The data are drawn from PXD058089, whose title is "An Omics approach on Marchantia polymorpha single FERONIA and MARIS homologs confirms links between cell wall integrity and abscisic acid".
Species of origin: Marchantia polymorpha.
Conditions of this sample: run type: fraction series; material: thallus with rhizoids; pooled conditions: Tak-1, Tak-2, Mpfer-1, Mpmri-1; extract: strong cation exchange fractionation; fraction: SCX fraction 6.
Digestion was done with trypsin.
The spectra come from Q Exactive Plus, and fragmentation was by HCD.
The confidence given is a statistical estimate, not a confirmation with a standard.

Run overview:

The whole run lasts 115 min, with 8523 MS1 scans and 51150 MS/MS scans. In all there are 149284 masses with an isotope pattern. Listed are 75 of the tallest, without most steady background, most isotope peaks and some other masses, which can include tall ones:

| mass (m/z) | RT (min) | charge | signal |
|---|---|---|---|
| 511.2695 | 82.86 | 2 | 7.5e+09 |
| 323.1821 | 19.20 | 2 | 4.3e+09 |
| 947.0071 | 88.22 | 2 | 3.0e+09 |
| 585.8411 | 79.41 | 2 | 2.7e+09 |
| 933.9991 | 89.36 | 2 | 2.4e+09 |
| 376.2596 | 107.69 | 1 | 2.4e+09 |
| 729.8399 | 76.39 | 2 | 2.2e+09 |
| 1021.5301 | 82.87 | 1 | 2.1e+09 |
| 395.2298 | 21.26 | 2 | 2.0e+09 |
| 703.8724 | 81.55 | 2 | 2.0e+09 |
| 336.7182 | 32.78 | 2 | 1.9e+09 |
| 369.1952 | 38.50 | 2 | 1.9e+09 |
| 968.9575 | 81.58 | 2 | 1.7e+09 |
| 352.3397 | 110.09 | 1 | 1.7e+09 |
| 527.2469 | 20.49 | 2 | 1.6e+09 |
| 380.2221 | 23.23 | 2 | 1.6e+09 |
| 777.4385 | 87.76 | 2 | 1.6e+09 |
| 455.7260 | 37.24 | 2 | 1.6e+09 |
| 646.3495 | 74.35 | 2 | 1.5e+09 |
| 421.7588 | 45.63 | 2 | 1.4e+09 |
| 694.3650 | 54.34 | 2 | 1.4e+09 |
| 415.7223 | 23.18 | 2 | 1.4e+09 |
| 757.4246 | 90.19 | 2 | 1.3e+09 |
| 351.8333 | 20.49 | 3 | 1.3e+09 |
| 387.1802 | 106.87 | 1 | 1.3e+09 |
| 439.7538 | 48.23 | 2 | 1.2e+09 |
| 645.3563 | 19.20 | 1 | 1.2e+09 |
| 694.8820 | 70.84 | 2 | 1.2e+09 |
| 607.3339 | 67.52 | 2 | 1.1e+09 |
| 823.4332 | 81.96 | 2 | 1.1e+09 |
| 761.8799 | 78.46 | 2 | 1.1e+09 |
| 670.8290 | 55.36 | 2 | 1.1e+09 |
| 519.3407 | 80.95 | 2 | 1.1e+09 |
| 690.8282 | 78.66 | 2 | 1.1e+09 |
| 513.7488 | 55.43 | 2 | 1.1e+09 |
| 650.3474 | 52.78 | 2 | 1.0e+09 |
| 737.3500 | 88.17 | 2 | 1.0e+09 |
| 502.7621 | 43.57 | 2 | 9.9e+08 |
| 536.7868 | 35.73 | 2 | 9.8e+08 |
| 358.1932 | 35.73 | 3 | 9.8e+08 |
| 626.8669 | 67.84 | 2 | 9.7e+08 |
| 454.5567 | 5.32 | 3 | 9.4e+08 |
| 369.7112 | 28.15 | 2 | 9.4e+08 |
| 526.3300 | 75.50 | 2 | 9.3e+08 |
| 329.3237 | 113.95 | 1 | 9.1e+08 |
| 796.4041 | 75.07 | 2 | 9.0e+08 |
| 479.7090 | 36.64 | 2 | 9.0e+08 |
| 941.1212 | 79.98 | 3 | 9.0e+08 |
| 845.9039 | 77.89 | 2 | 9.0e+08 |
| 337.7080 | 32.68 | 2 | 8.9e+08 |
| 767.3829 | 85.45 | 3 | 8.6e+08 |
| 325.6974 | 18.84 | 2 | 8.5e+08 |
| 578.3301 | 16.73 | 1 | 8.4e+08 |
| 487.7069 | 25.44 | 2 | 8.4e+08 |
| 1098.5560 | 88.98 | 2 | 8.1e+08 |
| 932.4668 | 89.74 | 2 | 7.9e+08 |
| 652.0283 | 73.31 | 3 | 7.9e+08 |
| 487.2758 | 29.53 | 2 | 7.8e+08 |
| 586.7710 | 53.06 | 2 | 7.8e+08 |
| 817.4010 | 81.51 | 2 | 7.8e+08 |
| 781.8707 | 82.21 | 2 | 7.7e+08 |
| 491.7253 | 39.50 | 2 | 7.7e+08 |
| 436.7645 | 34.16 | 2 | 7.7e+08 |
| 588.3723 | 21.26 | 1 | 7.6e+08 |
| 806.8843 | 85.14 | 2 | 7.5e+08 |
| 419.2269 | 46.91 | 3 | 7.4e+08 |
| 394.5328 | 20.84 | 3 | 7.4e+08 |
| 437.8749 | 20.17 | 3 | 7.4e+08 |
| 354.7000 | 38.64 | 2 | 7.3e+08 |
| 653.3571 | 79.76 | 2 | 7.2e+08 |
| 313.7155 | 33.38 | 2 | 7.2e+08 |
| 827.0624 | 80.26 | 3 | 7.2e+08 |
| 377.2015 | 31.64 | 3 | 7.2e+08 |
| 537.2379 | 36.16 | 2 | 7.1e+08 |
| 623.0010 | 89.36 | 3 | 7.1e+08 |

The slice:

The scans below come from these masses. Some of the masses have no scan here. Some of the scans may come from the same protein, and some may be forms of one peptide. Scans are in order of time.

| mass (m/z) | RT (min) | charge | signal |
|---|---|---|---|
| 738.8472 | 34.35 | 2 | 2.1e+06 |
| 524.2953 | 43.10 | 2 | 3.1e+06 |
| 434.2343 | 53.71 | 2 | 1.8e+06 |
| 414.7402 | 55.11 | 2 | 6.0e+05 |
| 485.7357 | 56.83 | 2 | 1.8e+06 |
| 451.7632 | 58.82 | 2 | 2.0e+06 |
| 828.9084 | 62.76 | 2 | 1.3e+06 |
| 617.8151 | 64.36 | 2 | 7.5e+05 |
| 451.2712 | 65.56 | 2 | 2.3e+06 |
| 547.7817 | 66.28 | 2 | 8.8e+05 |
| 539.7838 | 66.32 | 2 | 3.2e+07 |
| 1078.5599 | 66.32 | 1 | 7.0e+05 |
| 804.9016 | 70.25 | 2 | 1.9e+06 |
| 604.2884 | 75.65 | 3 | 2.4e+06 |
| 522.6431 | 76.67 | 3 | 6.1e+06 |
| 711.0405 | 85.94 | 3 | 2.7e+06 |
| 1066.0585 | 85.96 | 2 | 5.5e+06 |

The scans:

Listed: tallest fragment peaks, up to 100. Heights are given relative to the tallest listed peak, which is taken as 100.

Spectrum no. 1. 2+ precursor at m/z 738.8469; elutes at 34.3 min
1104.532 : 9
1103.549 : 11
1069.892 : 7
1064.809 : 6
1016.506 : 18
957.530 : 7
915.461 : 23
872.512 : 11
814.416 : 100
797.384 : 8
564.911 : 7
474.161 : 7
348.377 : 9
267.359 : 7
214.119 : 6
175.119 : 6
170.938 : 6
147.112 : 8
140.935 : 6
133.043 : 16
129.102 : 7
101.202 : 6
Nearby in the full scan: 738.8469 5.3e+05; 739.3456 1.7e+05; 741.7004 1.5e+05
Fragment ions:
175.119,y1
814.416,y9
915.461,y10
1016.506,y11
1103.549,y12
214.119,b3
797.384,y9-NH3
133.043,imm(C(cam))
Shortlist: {"GGVC[Carbamidomethyl]STTPGGGLSGNR": "good, 90%"}
From: Uncharacterized protein (Mp_7g05260, A0AAF6BWC6)

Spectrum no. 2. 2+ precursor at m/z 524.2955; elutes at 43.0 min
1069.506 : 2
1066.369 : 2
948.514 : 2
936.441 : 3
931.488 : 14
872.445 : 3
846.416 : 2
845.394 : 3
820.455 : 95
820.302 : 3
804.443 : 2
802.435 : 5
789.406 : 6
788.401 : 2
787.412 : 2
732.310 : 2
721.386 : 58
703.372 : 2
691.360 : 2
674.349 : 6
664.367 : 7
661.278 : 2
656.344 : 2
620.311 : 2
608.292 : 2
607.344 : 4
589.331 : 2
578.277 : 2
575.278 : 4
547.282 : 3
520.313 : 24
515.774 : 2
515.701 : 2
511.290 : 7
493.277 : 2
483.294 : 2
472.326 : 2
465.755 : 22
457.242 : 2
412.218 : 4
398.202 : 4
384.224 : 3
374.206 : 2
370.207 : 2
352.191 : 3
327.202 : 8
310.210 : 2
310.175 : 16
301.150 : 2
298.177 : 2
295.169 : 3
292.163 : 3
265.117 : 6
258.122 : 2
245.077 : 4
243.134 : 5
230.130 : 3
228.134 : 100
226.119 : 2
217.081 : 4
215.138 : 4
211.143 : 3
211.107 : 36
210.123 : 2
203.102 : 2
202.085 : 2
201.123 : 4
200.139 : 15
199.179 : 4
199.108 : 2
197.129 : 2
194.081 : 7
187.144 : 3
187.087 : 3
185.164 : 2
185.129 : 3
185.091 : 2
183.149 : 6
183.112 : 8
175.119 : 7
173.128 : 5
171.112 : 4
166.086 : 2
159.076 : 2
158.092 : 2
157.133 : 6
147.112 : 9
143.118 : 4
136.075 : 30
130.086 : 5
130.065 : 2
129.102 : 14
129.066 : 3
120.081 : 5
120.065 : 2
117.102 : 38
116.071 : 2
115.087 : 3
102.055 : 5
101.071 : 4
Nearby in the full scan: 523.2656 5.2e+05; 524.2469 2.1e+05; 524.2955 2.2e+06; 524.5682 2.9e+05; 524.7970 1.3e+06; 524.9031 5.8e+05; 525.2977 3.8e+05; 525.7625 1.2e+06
Fragment ions:
147.112,y1
310.175,y2
520.313,y4
607.344,y5
664.367,y6
721.386,y7
820.455,y8
948.514,y9
228.134,b2
327.202,b3
384.224,b4
129.102,y1-H2O
130.086,y1-NH3
292.163,y2-H2O
589.331,y5-H2O
295.169,y5-H2O++
703.372,y7-H2O
352.191,y7-H2O++
931.488,y9-NH3
465.755,y9-H2O++
210.123,b2-H2O
211.107,b2-NH3
200.139,a2
183.149,int(PI-CO)
185.091,int(SP)
211.143,int(PI)
298.177,int(SPI)
301.150,int(VGGS)
374.206,int(PIY)
101.071,imm(Q)
136.075,imm(Y)
Shortlist: {"VQVGGSPIYK": "firm, 99%"}
From: non-specific serine/threonine protein kinase (AXG93_4697s1000, A0A176VNG9)

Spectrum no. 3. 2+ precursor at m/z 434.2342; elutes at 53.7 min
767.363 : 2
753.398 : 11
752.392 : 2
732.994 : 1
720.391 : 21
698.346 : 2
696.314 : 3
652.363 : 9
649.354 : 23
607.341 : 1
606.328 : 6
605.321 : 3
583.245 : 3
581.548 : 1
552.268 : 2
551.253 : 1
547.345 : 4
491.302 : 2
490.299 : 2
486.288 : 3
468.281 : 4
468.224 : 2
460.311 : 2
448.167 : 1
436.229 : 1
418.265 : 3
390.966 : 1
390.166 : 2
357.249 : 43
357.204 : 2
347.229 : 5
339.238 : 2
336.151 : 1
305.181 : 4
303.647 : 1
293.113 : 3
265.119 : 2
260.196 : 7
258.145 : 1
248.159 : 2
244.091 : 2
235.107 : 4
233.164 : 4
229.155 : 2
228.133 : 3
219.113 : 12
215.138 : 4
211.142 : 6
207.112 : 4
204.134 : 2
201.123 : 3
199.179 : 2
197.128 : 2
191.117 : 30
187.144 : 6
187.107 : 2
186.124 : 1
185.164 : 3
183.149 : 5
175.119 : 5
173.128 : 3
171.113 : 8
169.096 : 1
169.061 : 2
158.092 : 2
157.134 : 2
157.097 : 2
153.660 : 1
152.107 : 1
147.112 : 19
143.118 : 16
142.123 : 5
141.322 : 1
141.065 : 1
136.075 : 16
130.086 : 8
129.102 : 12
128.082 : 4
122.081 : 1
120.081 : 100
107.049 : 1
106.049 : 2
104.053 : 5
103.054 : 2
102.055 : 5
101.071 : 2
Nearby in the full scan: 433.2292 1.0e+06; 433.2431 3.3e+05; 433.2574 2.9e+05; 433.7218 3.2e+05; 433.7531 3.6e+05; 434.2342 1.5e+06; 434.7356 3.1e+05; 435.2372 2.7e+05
Fragment ions:
147.112,y1
260.196,y2
357.249,y3
486.288,y4
649.354,y5
720.391,y6
219.113,b2
129.102,y1-H2O
130.086,y1-NH3
339.238,y3-H2O
468.281,y4-H2O
191.117,a2
183.149,int(PL-CO)
207.112,int(AY-CO)
211.142,int(PL)
235.107,int(AY)
265.119,int(YE-CO)
293.113,int(YE)
390.166,int(YEP)
102.055,imm(E)
120.081,imm(F)
136.075,imm(Y)
Shortlist: {"FAYEPLK": "firm, 99%"}
From: Phytocyanin domain-containing protein (AXG93_4316s1070, A0A176VUM3)

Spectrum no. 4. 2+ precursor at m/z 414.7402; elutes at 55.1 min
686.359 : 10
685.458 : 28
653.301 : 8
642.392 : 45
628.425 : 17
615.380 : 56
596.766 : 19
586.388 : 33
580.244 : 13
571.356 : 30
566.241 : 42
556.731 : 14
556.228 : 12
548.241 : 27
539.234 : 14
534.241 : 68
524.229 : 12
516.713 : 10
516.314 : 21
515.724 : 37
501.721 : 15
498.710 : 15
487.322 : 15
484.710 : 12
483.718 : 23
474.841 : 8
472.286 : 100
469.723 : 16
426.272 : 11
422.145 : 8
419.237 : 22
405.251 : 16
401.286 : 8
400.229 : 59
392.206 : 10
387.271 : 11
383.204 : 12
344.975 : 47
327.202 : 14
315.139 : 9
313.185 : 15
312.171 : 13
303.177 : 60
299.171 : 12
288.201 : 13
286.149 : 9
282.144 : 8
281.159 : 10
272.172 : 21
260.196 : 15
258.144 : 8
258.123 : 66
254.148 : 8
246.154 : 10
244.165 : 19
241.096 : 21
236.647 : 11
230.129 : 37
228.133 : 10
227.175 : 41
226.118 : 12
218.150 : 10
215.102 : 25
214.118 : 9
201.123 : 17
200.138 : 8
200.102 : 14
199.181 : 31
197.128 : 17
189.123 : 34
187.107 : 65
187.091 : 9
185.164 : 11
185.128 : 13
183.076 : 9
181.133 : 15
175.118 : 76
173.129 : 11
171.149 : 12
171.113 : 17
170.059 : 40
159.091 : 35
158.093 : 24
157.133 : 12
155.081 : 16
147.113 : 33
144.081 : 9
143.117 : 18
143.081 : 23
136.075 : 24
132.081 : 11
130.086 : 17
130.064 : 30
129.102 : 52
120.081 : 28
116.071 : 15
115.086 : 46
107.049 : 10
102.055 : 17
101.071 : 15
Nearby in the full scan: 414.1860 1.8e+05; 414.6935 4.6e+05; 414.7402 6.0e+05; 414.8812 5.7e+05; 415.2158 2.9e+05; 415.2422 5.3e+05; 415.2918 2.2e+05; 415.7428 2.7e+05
Fragment ions:
175.118,y1
472.286,y4
236.647,y4++
571.356,y5
642.392,y6
258.123,b2
158.093,y1-NH3
228.133,y4-NH3++
313.185,y6-NH3++
230.129,a2
159.091,imm(W)
Shortlist: {"WAVPVTR": "good, 85%"}
From: 2-carboxy-D-arabinitol-1-phosphatase (Mp_1g10660, A0AAF6ANQ9)

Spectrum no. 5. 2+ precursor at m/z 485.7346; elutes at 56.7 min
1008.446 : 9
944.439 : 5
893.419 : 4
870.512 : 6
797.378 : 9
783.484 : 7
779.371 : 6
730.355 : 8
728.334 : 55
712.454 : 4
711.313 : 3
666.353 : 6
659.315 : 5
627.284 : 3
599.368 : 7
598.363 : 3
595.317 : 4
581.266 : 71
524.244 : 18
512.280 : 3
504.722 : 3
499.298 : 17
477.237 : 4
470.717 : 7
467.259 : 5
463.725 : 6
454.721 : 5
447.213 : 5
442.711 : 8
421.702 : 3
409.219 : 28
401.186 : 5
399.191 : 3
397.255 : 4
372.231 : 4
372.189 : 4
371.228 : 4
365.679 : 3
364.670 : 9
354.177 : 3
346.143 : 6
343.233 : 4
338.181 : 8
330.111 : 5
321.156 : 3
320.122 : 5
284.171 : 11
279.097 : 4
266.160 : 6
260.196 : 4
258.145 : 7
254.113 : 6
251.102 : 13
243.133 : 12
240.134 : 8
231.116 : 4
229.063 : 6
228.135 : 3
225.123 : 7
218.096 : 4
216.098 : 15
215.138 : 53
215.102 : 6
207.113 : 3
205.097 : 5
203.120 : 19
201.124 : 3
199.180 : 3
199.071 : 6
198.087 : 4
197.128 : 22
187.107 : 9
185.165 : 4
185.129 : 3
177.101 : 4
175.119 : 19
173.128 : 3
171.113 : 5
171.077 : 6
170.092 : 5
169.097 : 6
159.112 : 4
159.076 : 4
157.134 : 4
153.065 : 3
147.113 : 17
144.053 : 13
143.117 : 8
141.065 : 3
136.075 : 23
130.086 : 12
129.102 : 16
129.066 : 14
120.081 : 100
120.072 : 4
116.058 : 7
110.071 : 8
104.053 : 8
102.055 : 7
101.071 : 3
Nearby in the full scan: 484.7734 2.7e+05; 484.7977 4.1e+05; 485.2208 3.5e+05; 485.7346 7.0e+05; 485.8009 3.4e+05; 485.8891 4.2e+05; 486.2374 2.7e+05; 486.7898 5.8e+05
Fragment ions:
175.119,y1
338.181,y2
409.219,y3
524.244,y4
581.266,y5
728.334,y6
364.670,y6++
243.133,b2
321.156,y2-NH3
254.113,y4-NH3++
711.313,y6-NH3
225.123,b2-H2O
372.189,b3-H2O
102.055,a1
215.138,a2
177.101,int(FG-CO)
205.097,int(FG)
320.122,int(FGD)
120.081,imm(F)
136.075,imm(Y)
Shortlist: {"ELFGDAYR": "firm, 99%"}
From: 2-carboxy-D-arabinitol-1-phosphatase (Mp_1g10660, A0AAF6ANQ9)
Looks chimeric with: TNMVDYAM[Oxidation]DIHK [z=3] - y1 147.113, b2 216.098, y2 284.171, y3 397.255, y4 512.280, y5 659.315, y6 730.355, y7 893.419, y8 1008.446

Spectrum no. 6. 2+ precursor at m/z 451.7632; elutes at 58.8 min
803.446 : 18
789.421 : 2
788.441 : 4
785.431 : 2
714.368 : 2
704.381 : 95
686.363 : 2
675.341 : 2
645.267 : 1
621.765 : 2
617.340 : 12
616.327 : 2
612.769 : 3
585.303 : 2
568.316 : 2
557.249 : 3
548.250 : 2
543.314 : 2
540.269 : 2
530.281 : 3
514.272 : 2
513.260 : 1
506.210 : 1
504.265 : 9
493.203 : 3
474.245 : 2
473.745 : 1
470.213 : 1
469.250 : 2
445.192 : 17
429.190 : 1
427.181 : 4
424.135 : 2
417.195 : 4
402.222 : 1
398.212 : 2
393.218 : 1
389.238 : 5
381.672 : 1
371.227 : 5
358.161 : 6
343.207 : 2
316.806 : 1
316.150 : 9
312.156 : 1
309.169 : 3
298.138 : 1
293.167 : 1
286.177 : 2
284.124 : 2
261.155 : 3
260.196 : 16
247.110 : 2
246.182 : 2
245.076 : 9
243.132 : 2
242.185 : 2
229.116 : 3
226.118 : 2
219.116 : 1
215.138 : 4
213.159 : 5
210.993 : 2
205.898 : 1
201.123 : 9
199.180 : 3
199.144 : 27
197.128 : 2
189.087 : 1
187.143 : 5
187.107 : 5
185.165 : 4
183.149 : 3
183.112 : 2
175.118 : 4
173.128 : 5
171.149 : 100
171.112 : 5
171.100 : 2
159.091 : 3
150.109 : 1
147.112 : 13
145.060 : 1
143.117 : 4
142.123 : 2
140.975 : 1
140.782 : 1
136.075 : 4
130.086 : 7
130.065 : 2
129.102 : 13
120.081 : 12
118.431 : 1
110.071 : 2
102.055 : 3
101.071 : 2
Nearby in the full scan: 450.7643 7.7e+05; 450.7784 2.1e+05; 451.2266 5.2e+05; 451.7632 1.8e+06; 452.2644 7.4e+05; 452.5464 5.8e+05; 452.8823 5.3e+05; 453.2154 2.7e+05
Fragment ions:
147.112,y1
260.196,y2
389.238,y3
504.265,y4
704.381,y6
803.446,y7
199.144,b2
286.177,b3
129.102,y1-H2O
130.086,y1-NH3
242.185,y2-H2O
371.227,y3-H2O
686.363,y6-H2O
785.431,y7-H2O
393.218,y7-H2O++
171.149,a2
173.128,int(SL-CO)
183.112,int(SL-H2O)
187.107,int(VS)
201.123,int(SL)
215.138,int(EL-CO)
229.116,int(LD)
243.132,int(EL)
245.076,int(DE)
298.138,int(SLD-H2O)
316.150,int(SLD)
358.161,int(LDE)
445.192,int(SLDE)
102.055,imm(E)
Shortlist: {"VVSLDELK": "firm, 99%"}
From: 2-carboxy-D-arabinitol-1-phosphatase (Mp_1g10660, A0AAF6ANQ9)

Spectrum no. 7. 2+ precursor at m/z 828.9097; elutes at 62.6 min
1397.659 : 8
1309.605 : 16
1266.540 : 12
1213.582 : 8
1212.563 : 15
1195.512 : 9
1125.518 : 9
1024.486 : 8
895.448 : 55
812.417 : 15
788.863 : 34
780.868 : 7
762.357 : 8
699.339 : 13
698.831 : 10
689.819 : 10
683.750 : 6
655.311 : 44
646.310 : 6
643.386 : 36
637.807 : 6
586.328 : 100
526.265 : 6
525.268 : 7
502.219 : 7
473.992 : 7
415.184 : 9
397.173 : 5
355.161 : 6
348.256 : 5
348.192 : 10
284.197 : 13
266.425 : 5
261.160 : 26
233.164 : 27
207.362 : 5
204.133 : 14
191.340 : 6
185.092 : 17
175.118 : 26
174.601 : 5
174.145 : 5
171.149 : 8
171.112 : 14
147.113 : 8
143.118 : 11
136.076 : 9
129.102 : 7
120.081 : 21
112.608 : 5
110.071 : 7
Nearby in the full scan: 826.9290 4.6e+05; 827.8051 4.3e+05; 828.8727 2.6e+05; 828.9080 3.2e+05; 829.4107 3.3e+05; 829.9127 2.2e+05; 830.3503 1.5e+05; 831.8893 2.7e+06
Fragment ions:
147.113,y1
204.133,y2
525.268,y5
895.448,y9
1024.486,y10
1212.563,y12
1309.605,y13
655.311,y13++
698.831,y14++
261.160,b2
348.192,b3
762.357,b7
129.102,y1-H2O
646.310,y13-H2O++
689.819,y14-H2O++
233.164,a2
120.081,imm(F)
136.076,imm(Y)
699.339,y14++ M+1
Shortlist: {"FLSPSTEPSSVGTYGK": "firm, 99%"}
From: RAVE complex protein Rav1 C-terminal domain-containing protein (Mp_1g21310, A0AAF6ASL9)

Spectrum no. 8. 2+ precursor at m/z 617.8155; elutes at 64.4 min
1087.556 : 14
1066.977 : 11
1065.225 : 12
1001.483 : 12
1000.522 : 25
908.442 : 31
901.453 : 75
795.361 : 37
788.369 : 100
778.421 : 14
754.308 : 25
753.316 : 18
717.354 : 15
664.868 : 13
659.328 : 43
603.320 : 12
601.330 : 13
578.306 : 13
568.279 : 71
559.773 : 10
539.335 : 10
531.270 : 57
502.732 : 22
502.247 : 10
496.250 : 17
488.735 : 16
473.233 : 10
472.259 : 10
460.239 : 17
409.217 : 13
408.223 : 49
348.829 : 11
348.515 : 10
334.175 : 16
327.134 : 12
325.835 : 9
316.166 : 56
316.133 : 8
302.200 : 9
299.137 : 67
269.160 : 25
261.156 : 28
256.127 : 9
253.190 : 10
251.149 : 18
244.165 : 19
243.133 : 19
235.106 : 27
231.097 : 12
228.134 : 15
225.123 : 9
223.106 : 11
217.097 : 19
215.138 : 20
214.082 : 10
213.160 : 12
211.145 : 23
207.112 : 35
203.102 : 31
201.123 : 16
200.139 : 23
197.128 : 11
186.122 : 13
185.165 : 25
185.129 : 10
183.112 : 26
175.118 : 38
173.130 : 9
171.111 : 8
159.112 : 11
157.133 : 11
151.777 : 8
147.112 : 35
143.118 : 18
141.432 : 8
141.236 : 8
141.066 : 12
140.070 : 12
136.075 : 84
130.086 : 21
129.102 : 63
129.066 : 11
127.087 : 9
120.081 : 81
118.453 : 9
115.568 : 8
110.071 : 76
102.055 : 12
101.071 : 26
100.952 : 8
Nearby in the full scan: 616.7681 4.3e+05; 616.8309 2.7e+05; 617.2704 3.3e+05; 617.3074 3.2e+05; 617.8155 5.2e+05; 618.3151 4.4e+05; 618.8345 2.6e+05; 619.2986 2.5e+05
Fragment ions:
175.118,y1
531.270,y4
659.328,y5
788.369,y6
901.453,y7
1000.522,y8
1087.556,y9
235.106,b2
334.175,b3
217.097,b2-H2O
316.166,b3-H2O
207.112,a2
101.071,imm(Q)
102.055,imm(E)
120.081,imm(F)
Shortlist: {"FSVIEQPQMR": "firm, 99%"}
From: Anaphase-promoting complex subunit 4 WD40 domain-containing protein (AXG93_2884s1220, A0A176WL34)

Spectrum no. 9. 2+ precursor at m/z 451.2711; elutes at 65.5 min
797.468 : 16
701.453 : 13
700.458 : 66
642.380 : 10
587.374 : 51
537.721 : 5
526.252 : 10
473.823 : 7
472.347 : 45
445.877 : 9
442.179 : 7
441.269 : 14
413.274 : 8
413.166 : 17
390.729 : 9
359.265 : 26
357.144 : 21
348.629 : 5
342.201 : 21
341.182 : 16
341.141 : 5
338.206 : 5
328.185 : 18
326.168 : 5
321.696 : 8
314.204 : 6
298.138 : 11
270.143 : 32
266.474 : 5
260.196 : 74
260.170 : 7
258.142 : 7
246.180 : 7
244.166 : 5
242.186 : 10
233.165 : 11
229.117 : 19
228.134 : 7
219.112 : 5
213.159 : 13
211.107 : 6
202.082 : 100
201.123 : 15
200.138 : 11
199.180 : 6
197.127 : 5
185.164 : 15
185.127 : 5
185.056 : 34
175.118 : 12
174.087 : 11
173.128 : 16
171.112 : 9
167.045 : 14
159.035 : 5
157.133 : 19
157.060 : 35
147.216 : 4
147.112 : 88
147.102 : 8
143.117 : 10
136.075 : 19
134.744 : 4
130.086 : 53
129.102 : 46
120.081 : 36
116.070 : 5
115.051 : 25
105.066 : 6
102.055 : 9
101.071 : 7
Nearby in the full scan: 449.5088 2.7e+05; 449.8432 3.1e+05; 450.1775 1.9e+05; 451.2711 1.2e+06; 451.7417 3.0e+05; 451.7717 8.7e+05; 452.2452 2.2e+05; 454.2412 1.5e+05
Fragment ions:
147.112,y1
260.196,y2
359.265,y3
472.347,y4
587.374,y5
700.458,y6
202.082,b2
129.102,y1-H2O
130.086,y1-NH3
242.186,y2-H2O
797.468,y7-NH3
185.056,b2-NH3
298.138,b3-NH3
413.166,b4-NH3
526.252,b5-NH3
174.087,a2
185.164,int(LV-CO)
200.138,int(NL-CO)
201.123,int(LD-CO)
213.159,int(LV)
228.134,int(NL)
229.117,int(LD)
328.185,int(DLV)
342.201,int(LDL)
441.269,int(LDLV)
Shortlist: {"SNLDLVLK": "firm, 99%"}
From: Anaphase-promoting complex subunit 4 WD40 domain-containing protein (AXG93_2884s1220, A0A176WL34)

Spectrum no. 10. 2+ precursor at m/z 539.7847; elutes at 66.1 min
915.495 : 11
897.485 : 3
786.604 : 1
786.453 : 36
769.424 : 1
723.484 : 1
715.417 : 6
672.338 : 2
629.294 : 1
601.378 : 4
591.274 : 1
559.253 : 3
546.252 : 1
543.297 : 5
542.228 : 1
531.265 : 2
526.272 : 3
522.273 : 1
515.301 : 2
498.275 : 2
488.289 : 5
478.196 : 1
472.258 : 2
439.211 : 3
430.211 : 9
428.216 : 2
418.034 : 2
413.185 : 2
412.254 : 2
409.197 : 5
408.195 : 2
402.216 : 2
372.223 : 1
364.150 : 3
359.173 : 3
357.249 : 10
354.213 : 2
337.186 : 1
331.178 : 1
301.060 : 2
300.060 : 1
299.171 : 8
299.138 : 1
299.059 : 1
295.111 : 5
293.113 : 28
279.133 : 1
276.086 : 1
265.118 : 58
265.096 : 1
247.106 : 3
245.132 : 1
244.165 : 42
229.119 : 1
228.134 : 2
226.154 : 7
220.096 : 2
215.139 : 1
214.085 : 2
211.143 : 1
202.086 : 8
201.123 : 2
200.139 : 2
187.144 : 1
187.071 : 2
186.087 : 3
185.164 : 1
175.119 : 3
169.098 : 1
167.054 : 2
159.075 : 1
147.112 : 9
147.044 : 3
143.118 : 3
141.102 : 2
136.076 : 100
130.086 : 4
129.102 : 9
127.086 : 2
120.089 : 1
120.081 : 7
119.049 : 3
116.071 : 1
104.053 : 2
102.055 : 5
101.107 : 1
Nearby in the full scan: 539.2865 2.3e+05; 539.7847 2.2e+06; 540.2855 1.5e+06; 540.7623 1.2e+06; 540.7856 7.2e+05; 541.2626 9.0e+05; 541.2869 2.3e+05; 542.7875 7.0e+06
Fragment ions:
147.112,y1
244.165,y2
357.249,y3
488.289,y4
601.378,y5
715.417,y6
786.453,y7
915.495,y8
293.113,b2
364.150,b3
478.196,b4
591.274,b5
129.102,y1-H2O
130.086,y1-NH3
226.154,y2-H2O
769.424,y7-NH3
897.485,y8-H2O
265.118,a2
531.265,precursor-NH3++
186.087,int(AN)
200.139,int(NL-CO)
211.143,int(LP)
228.134,int(NL)
245.132,int(LM)
299.171,int(ANL)
359.173,int(NLM)
428.216,int(EANL)
430.211,int(ANLM)
472.258,int(NLML)
101.107,imm(K)
102.055,imm(E)
104.053,imm(M)
136.076,imm(Y)
Shortlist: {"YEANLMLPK": "firm, 99%"}
From: Dirigent protein (Mp_6g11940, A0AAF6BR28)

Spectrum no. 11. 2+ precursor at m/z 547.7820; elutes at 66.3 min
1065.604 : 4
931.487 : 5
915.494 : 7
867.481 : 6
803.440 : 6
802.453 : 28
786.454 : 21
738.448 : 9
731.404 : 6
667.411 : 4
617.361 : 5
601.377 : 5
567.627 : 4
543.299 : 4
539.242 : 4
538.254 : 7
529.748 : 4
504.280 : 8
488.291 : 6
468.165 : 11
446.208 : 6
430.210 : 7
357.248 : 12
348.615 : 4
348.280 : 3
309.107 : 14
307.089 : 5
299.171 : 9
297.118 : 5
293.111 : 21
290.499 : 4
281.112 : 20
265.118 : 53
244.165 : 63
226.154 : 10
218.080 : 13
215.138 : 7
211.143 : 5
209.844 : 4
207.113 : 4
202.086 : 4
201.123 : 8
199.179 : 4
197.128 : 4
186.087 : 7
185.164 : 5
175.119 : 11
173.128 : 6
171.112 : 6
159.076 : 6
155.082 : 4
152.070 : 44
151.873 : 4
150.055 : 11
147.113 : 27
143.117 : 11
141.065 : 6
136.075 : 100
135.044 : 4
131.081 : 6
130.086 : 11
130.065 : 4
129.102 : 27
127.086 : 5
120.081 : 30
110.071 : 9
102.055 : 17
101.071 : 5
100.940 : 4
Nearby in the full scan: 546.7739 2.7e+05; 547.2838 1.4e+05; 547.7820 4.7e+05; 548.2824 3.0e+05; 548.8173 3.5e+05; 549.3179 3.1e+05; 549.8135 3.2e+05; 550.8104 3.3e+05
Relative to scan 10, this peptide measures about 15.99 Da heavier. Recurring here: scan 10's b2, y1, y2 and y3. Shifted by that mass: scan 10's y4 to 504.280, y5 to 617.361, y6 to 731.404, y7 to 802.453, y8 to 931.487.
Fragment ions:
147.113,y1
244.165,y2
357.248,y3
504.280,y4
617.361,y5
731.404,y6
802.453,y7
931.487,y8
293.111,b2
129.102,y1-H2O
130.086,y1-NH3
226.154,y2-H2O
667.411,y6-CH4SO
738.448,y7-CH4SO
265.118,a2
186.087,int(AN)
211.143,int(LP)
299.171,int(ANL)
102.055,imm(E)
136.075,imm(Y)
Shortlist: {"YEANLM[Oxidation]LPK": "firm, 99%"}
From: Dirigent protein (Mp_6g11940, A0AAF6BR28)

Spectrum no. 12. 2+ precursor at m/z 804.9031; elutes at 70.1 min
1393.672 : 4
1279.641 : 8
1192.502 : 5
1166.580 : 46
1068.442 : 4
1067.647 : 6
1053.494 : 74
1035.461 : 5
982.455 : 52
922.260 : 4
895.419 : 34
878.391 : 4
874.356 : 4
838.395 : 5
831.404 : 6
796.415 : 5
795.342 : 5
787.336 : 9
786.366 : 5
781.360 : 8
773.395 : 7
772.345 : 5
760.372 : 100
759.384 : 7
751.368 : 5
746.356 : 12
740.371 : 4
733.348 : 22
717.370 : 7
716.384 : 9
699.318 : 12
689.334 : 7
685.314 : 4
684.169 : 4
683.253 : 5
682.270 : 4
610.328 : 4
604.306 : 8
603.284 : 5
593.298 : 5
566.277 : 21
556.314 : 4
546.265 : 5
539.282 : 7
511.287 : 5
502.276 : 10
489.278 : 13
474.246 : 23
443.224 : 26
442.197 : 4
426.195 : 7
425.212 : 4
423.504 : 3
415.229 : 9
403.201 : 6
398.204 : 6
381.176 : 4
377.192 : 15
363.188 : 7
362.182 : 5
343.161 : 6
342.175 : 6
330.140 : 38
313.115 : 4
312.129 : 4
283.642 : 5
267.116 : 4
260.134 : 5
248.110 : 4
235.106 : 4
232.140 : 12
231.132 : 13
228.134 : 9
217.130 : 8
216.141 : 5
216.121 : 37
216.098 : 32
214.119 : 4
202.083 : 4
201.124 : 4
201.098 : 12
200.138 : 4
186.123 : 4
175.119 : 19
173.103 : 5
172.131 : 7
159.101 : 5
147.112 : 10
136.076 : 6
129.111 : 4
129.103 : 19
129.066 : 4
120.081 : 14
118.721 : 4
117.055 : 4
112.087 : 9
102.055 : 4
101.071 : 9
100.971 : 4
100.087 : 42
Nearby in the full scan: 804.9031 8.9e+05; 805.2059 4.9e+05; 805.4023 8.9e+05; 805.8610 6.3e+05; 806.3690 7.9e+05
Fragment ions:
175.119,y1
489.278,y4
604.306,y5
751.368,y6
838.395,y7
895.419,y8
982.455,y9
1053.494,y10
1166.580,y11
216.098,b2
330.140,b3
443.224,b4
556.314,b5
878.391,y8-NH3
312.129,b3-H2O
313.115,b3-NH3
425.212,b4-H2O
426.195,b4-NH3
539.282,b5-NH3
415.229,a4
342.175,int(NNL)
101.071,imm(Q)
112.087,imm(R-NH3)
120.081,imm(F)
Shortlist: {"TNNLLASGSFDQSVR": "firm, 99%"}
From: Anaphase-promoting complex subunit 4 WD40 domain-containing protein (AXG93_2884s1220, A0A176WL34)

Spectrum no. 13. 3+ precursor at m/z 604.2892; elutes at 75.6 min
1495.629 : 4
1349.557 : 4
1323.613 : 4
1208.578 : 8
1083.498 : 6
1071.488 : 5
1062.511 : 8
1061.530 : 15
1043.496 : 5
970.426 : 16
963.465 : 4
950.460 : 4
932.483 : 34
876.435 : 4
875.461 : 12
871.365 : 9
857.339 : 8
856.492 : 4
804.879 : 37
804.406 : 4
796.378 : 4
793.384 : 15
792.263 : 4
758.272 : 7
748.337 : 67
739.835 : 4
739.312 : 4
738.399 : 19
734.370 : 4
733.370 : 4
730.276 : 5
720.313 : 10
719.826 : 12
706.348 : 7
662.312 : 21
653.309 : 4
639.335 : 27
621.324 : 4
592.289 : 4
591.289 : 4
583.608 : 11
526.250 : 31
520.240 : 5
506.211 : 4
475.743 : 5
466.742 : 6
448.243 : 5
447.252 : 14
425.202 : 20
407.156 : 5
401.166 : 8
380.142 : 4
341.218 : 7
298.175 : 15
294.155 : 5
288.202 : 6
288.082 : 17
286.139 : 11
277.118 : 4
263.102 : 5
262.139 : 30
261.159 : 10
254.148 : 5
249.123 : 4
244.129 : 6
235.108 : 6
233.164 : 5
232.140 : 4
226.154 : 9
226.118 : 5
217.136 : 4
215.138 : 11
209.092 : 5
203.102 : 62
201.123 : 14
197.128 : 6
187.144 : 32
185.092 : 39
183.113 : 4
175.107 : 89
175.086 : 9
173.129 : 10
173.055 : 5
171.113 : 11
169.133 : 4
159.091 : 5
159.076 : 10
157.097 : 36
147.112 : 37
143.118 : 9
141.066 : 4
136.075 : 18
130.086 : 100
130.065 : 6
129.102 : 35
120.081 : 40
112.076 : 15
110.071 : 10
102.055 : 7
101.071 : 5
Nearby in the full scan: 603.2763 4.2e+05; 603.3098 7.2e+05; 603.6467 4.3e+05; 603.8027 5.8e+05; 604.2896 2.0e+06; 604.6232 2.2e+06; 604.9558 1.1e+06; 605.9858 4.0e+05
Fragment ions:
147.112,y1
262.139,y2
425.202,y3
526.250,y4
639.335,y5
738.399,y6
875.461,y7
932.483,y8
466.742,y8++
1061.530,y9
1323.613,y11
662.312,y11++
719.826,y12++
748.337,y13++
804.879,y14++
203.102,b2
129.102,y1-H2O
130.086,y1-NH3
244.129,y2-H2O
621.324,y5-H2O
653.309,y11-H2O++
185.092,b2-H2O
298.175,b3-H2O
175.107,a2
143.118,int(LG-CO)
171.113,int(LG)
173.055,int(GD)
187.144,int(TL-CO)
197.128,int(TL-H2O)
215.138,int(TL)
235.108,int(DF-CO)
249.123,int(FE-CO)
263.102,int(DF)
277.118,int(FE)
286.139,int(LGD)
288.082,int(GDD)
294.155,int(GHV)
380.142,int(TYD)
401.166,int(LGDD)
102.055,imm(E)
110.071,imm(H)
120.081,imm(F)
136.075,imm(Y)
Shortlist: {"TTLGDDFEGHVLTYDK": "firm, 99%"}
From: AD domain-containing protein (Mp_1g22920, A0AAF6AT99)

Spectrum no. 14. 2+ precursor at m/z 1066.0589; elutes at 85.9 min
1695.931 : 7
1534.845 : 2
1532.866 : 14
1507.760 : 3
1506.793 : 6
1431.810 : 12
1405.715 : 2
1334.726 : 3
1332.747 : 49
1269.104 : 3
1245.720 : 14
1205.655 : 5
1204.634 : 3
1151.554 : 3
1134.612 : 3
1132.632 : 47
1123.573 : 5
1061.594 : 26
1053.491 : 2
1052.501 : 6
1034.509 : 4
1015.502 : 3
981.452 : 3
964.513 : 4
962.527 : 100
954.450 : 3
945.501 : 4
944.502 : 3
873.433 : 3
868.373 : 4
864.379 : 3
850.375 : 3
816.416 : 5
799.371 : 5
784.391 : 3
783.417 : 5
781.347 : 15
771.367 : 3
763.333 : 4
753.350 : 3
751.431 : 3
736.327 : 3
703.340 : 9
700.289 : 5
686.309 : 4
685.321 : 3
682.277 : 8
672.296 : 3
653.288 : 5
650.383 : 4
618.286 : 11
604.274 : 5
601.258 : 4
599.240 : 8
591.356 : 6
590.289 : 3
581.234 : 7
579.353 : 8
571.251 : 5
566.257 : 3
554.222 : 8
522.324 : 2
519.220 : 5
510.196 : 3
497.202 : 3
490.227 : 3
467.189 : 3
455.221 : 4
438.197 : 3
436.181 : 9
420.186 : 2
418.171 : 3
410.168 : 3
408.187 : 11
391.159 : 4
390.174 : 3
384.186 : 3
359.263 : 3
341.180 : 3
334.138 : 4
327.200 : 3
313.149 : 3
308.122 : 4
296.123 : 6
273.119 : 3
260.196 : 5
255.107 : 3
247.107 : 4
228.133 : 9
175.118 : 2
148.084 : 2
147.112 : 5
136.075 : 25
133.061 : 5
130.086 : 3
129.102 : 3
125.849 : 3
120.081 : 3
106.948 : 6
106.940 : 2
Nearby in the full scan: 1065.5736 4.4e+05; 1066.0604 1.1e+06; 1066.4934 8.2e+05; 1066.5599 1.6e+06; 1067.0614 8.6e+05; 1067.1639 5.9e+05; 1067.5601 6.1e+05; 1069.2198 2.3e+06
Fragment ions:
147.112,y1
260.196,y2
359.263,y3
522.324,y4
579.353,y5
650.383,y6
751.431,y7
962.527,y9
1061.594,y10
1132.632,y11
1245.720,y12
1332.747,y13
1431.810,y14
1532.866,y15
1695.931,y16
273.119,b4
436.181,b5
599.240,b6
700.289,b7
129.102,y1-H2O
130.086,y1-NH3
945.501,y9-NH3
255.107,b4-H2O
418.171,b5-H2O
581.234,b6-H2O
682.277,b7-H2O
781.347,b8-H2O
868.373,b9-H2O
981.452,b10-H2O
1052.501,b11-H2O
1151.554,b12-H2O
408.187,a5
571.251,a6
672.296,a7
308.122,int(SGY)
313.149,int(PNT)
384.186,int(PNTA)
604.274,int(PNTAGY)
136.075,imm(Y)
Shortlist: {"GASGYYTVSIAVPNTAGYVLK": "firm, 99%"}
From: Dirigent protein (Mp_6g11940, A0AAF6BR28)

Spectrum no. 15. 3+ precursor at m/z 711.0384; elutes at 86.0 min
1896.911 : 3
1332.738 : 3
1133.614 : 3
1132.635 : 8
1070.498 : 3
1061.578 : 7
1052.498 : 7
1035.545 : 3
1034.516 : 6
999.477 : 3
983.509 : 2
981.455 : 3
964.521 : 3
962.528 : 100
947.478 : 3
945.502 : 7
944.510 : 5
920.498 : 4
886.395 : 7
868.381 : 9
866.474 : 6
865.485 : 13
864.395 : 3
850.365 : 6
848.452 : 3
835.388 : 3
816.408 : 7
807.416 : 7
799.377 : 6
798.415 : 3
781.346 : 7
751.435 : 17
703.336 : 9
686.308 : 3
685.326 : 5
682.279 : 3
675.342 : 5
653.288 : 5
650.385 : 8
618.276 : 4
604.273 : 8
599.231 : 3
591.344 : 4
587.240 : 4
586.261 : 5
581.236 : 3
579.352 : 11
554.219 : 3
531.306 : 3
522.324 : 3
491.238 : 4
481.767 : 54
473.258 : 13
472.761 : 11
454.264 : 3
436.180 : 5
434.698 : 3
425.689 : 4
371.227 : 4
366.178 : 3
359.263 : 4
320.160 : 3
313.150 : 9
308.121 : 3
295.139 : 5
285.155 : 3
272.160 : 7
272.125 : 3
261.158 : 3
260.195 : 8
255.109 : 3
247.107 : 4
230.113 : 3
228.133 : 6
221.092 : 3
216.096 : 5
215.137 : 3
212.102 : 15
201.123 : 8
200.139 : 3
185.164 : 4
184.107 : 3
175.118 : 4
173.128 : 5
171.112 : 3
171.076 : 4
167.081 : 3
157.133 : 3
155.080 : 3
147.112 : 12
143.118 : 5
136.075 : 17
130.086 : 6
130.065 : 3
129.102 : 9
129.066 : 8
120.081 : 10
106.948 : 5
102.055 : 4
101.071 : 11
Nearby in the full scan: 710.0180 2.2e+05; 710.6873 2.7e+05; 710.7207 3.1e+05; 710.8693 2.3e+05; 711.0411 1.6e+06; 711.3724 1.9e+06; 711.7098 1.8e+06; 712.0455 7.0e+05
The same neutral mass as scan 14, in a different charge state and at about the same time. The peaks in common include scan 14's y4, y5, y6, y7, y9, y10, y11 and y13.
Fragment ions:
147.112,y1
260.195,y2
359.263,y3
522.324,y4
579.352,y5
650.385,y6
751.435,y7
865.485,y8
962.528,y9
481.767,y9++
1061.578,y10
531.306,y10++
1132.635,y11
1332.738,y13
129.066,b2
216.096,b3
436.180,b5
799.377,b8
886.395,b9
999.477,b10
1070.498,b11
129.102,y1-H2O
130.086,y1-NH3
848.452,y8-NH3
944.510,y9-H2O
945.502,y9-NH3
472.761,y9-H2O++
473.258,y9-NH3++
255.109,b4-H2O
581.236,b6-H2O
682.279,b7-H2O
781.346,b8-H2O
868.381,b9-H2O
981.455,b10-H2O
1052.498,b11-H2O
101.071,a2
143.118,int(AV-CO)
171.112,int(AV)
173.128,int(TV-CO)
184.107,int(PN-CO)
201.123,int(TV)
212.102,int(PN)
221.092,int(GY)
230.113,int(TAG)
272.160,int(SIA)
295.139,int(PNT-H2O)
308.121,int(SGY)
313.150,int(PNT)
320.160,int(GYV)
371.227,int(VSIA)
604.273,int(PNTAGY)
136.075,imm(Y)
Shortlist: {"GASGYYTVSIAVPNTAGYVLK": "firm, 99%"}
From: Dirigent protein (Mp_6g11940, A0AAF6BR28)

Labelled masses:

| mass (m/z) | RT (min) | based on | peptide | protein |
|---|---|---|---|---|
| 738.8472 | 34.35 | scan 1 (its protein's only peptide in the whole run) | GGVC[Carbamidomethyl]STTPGGGLSGNR | Uncharacterized protein (A0AAF6BWC6) (rests on one peptide) |
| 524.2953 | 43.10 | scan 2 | VQVGGSPIYK | non-specific serine/threonine protein kinase (A0A176VNG9) |
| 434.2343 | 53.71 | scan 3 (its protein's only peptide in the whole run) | FAYEPLK | Phytocyanin domain-containing protein (A0A176VUM3) (rests on one peptide) |
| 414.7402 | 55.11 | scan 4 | WAVPVTR | 2-carboxy-D-arabinitol-1-phosphatase (A0AAF6ANQ9) |
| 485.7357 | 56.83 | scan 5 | ELFGDAYR | 2-carboxy-D-arabinitol-1-phosphatase (A0AAF6ANQ9) |
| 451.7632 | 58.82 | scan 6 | VVSLDELK | 2-carboxy-D-arabinitol-1-phosphatase (A0AAF6ANQ9) |
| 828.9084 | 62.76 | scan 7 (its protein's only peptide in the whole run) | FLSPSTEPSSVGTYGK | RAVE complex protein Rav1 C-terminal domain-containing protein (A0AAF6ASL9) (rests on one peptide) |
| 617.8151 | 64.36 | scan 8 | FSVIEQPQMR | Anaphase-promoting complex subunit 4 WD40 domain-containing protein (A0A176WL34) |
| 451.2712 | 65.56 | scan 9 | SNLDLVLK | Anaphase-promoting complex subunit 4 WD40 domain-containing protein (A0A176WL34) |
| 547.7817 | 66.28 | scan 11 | YEANLM[Oxidation]LPK | Dirigent protein (A0AAF6BR28) |
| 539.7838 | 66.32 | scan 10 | YEANLMLPK | Dirigent protein (A0AAF6BR28) |
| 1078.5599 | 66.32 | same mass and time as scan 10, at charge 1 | YEANLMLPK | Dirigent protein (A0AAF6BR28) |
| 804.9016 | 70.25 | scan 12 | TNNLLASGSFDQSVR | Anaphase-promoting complex subunit 4 WD40 domain-containing protein (A0A176WL34) |
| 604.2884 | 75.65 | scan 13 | TTLGDDFEGHVLTYDK | AD domain-containing protein (A0AAF6AT99) |
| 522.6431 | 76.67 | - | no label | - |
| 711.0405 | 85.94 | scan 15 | GASGYYTVSIAVPNTAGYVLK | Dirigent protein (A0AAF6BR28) |
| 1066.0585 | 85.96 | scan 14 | GASGYYTVSIAVPNTAGYVLK | Dirigent protein (A0AAF6BR28) |

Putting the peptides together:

- Scans 4, 5 and 6: 3 peptides of 2-carboxy-D-arabinitol-1-phosphatase (Mp_1g10660, A0AAF6ANQ9). These scans cover residues 170-177, 369-376 and 494-500 of its 501 residues.
- Scans 8, 9 and 12: 3 peptides of Anaphase-promoting complex subunit 4 WD40 domain-containing protein (AXG93_2884s1220, A0A176WL34). These scans cover residues 26-33, 147-161 and 306-315 of its 456 residues.
- Scans 10, 11, 14 and 15: 2 peptides of Dirigent protein (Mp_6g11940, A0AAF6BR28). These scans cover residues 144-173 of its 174 residues.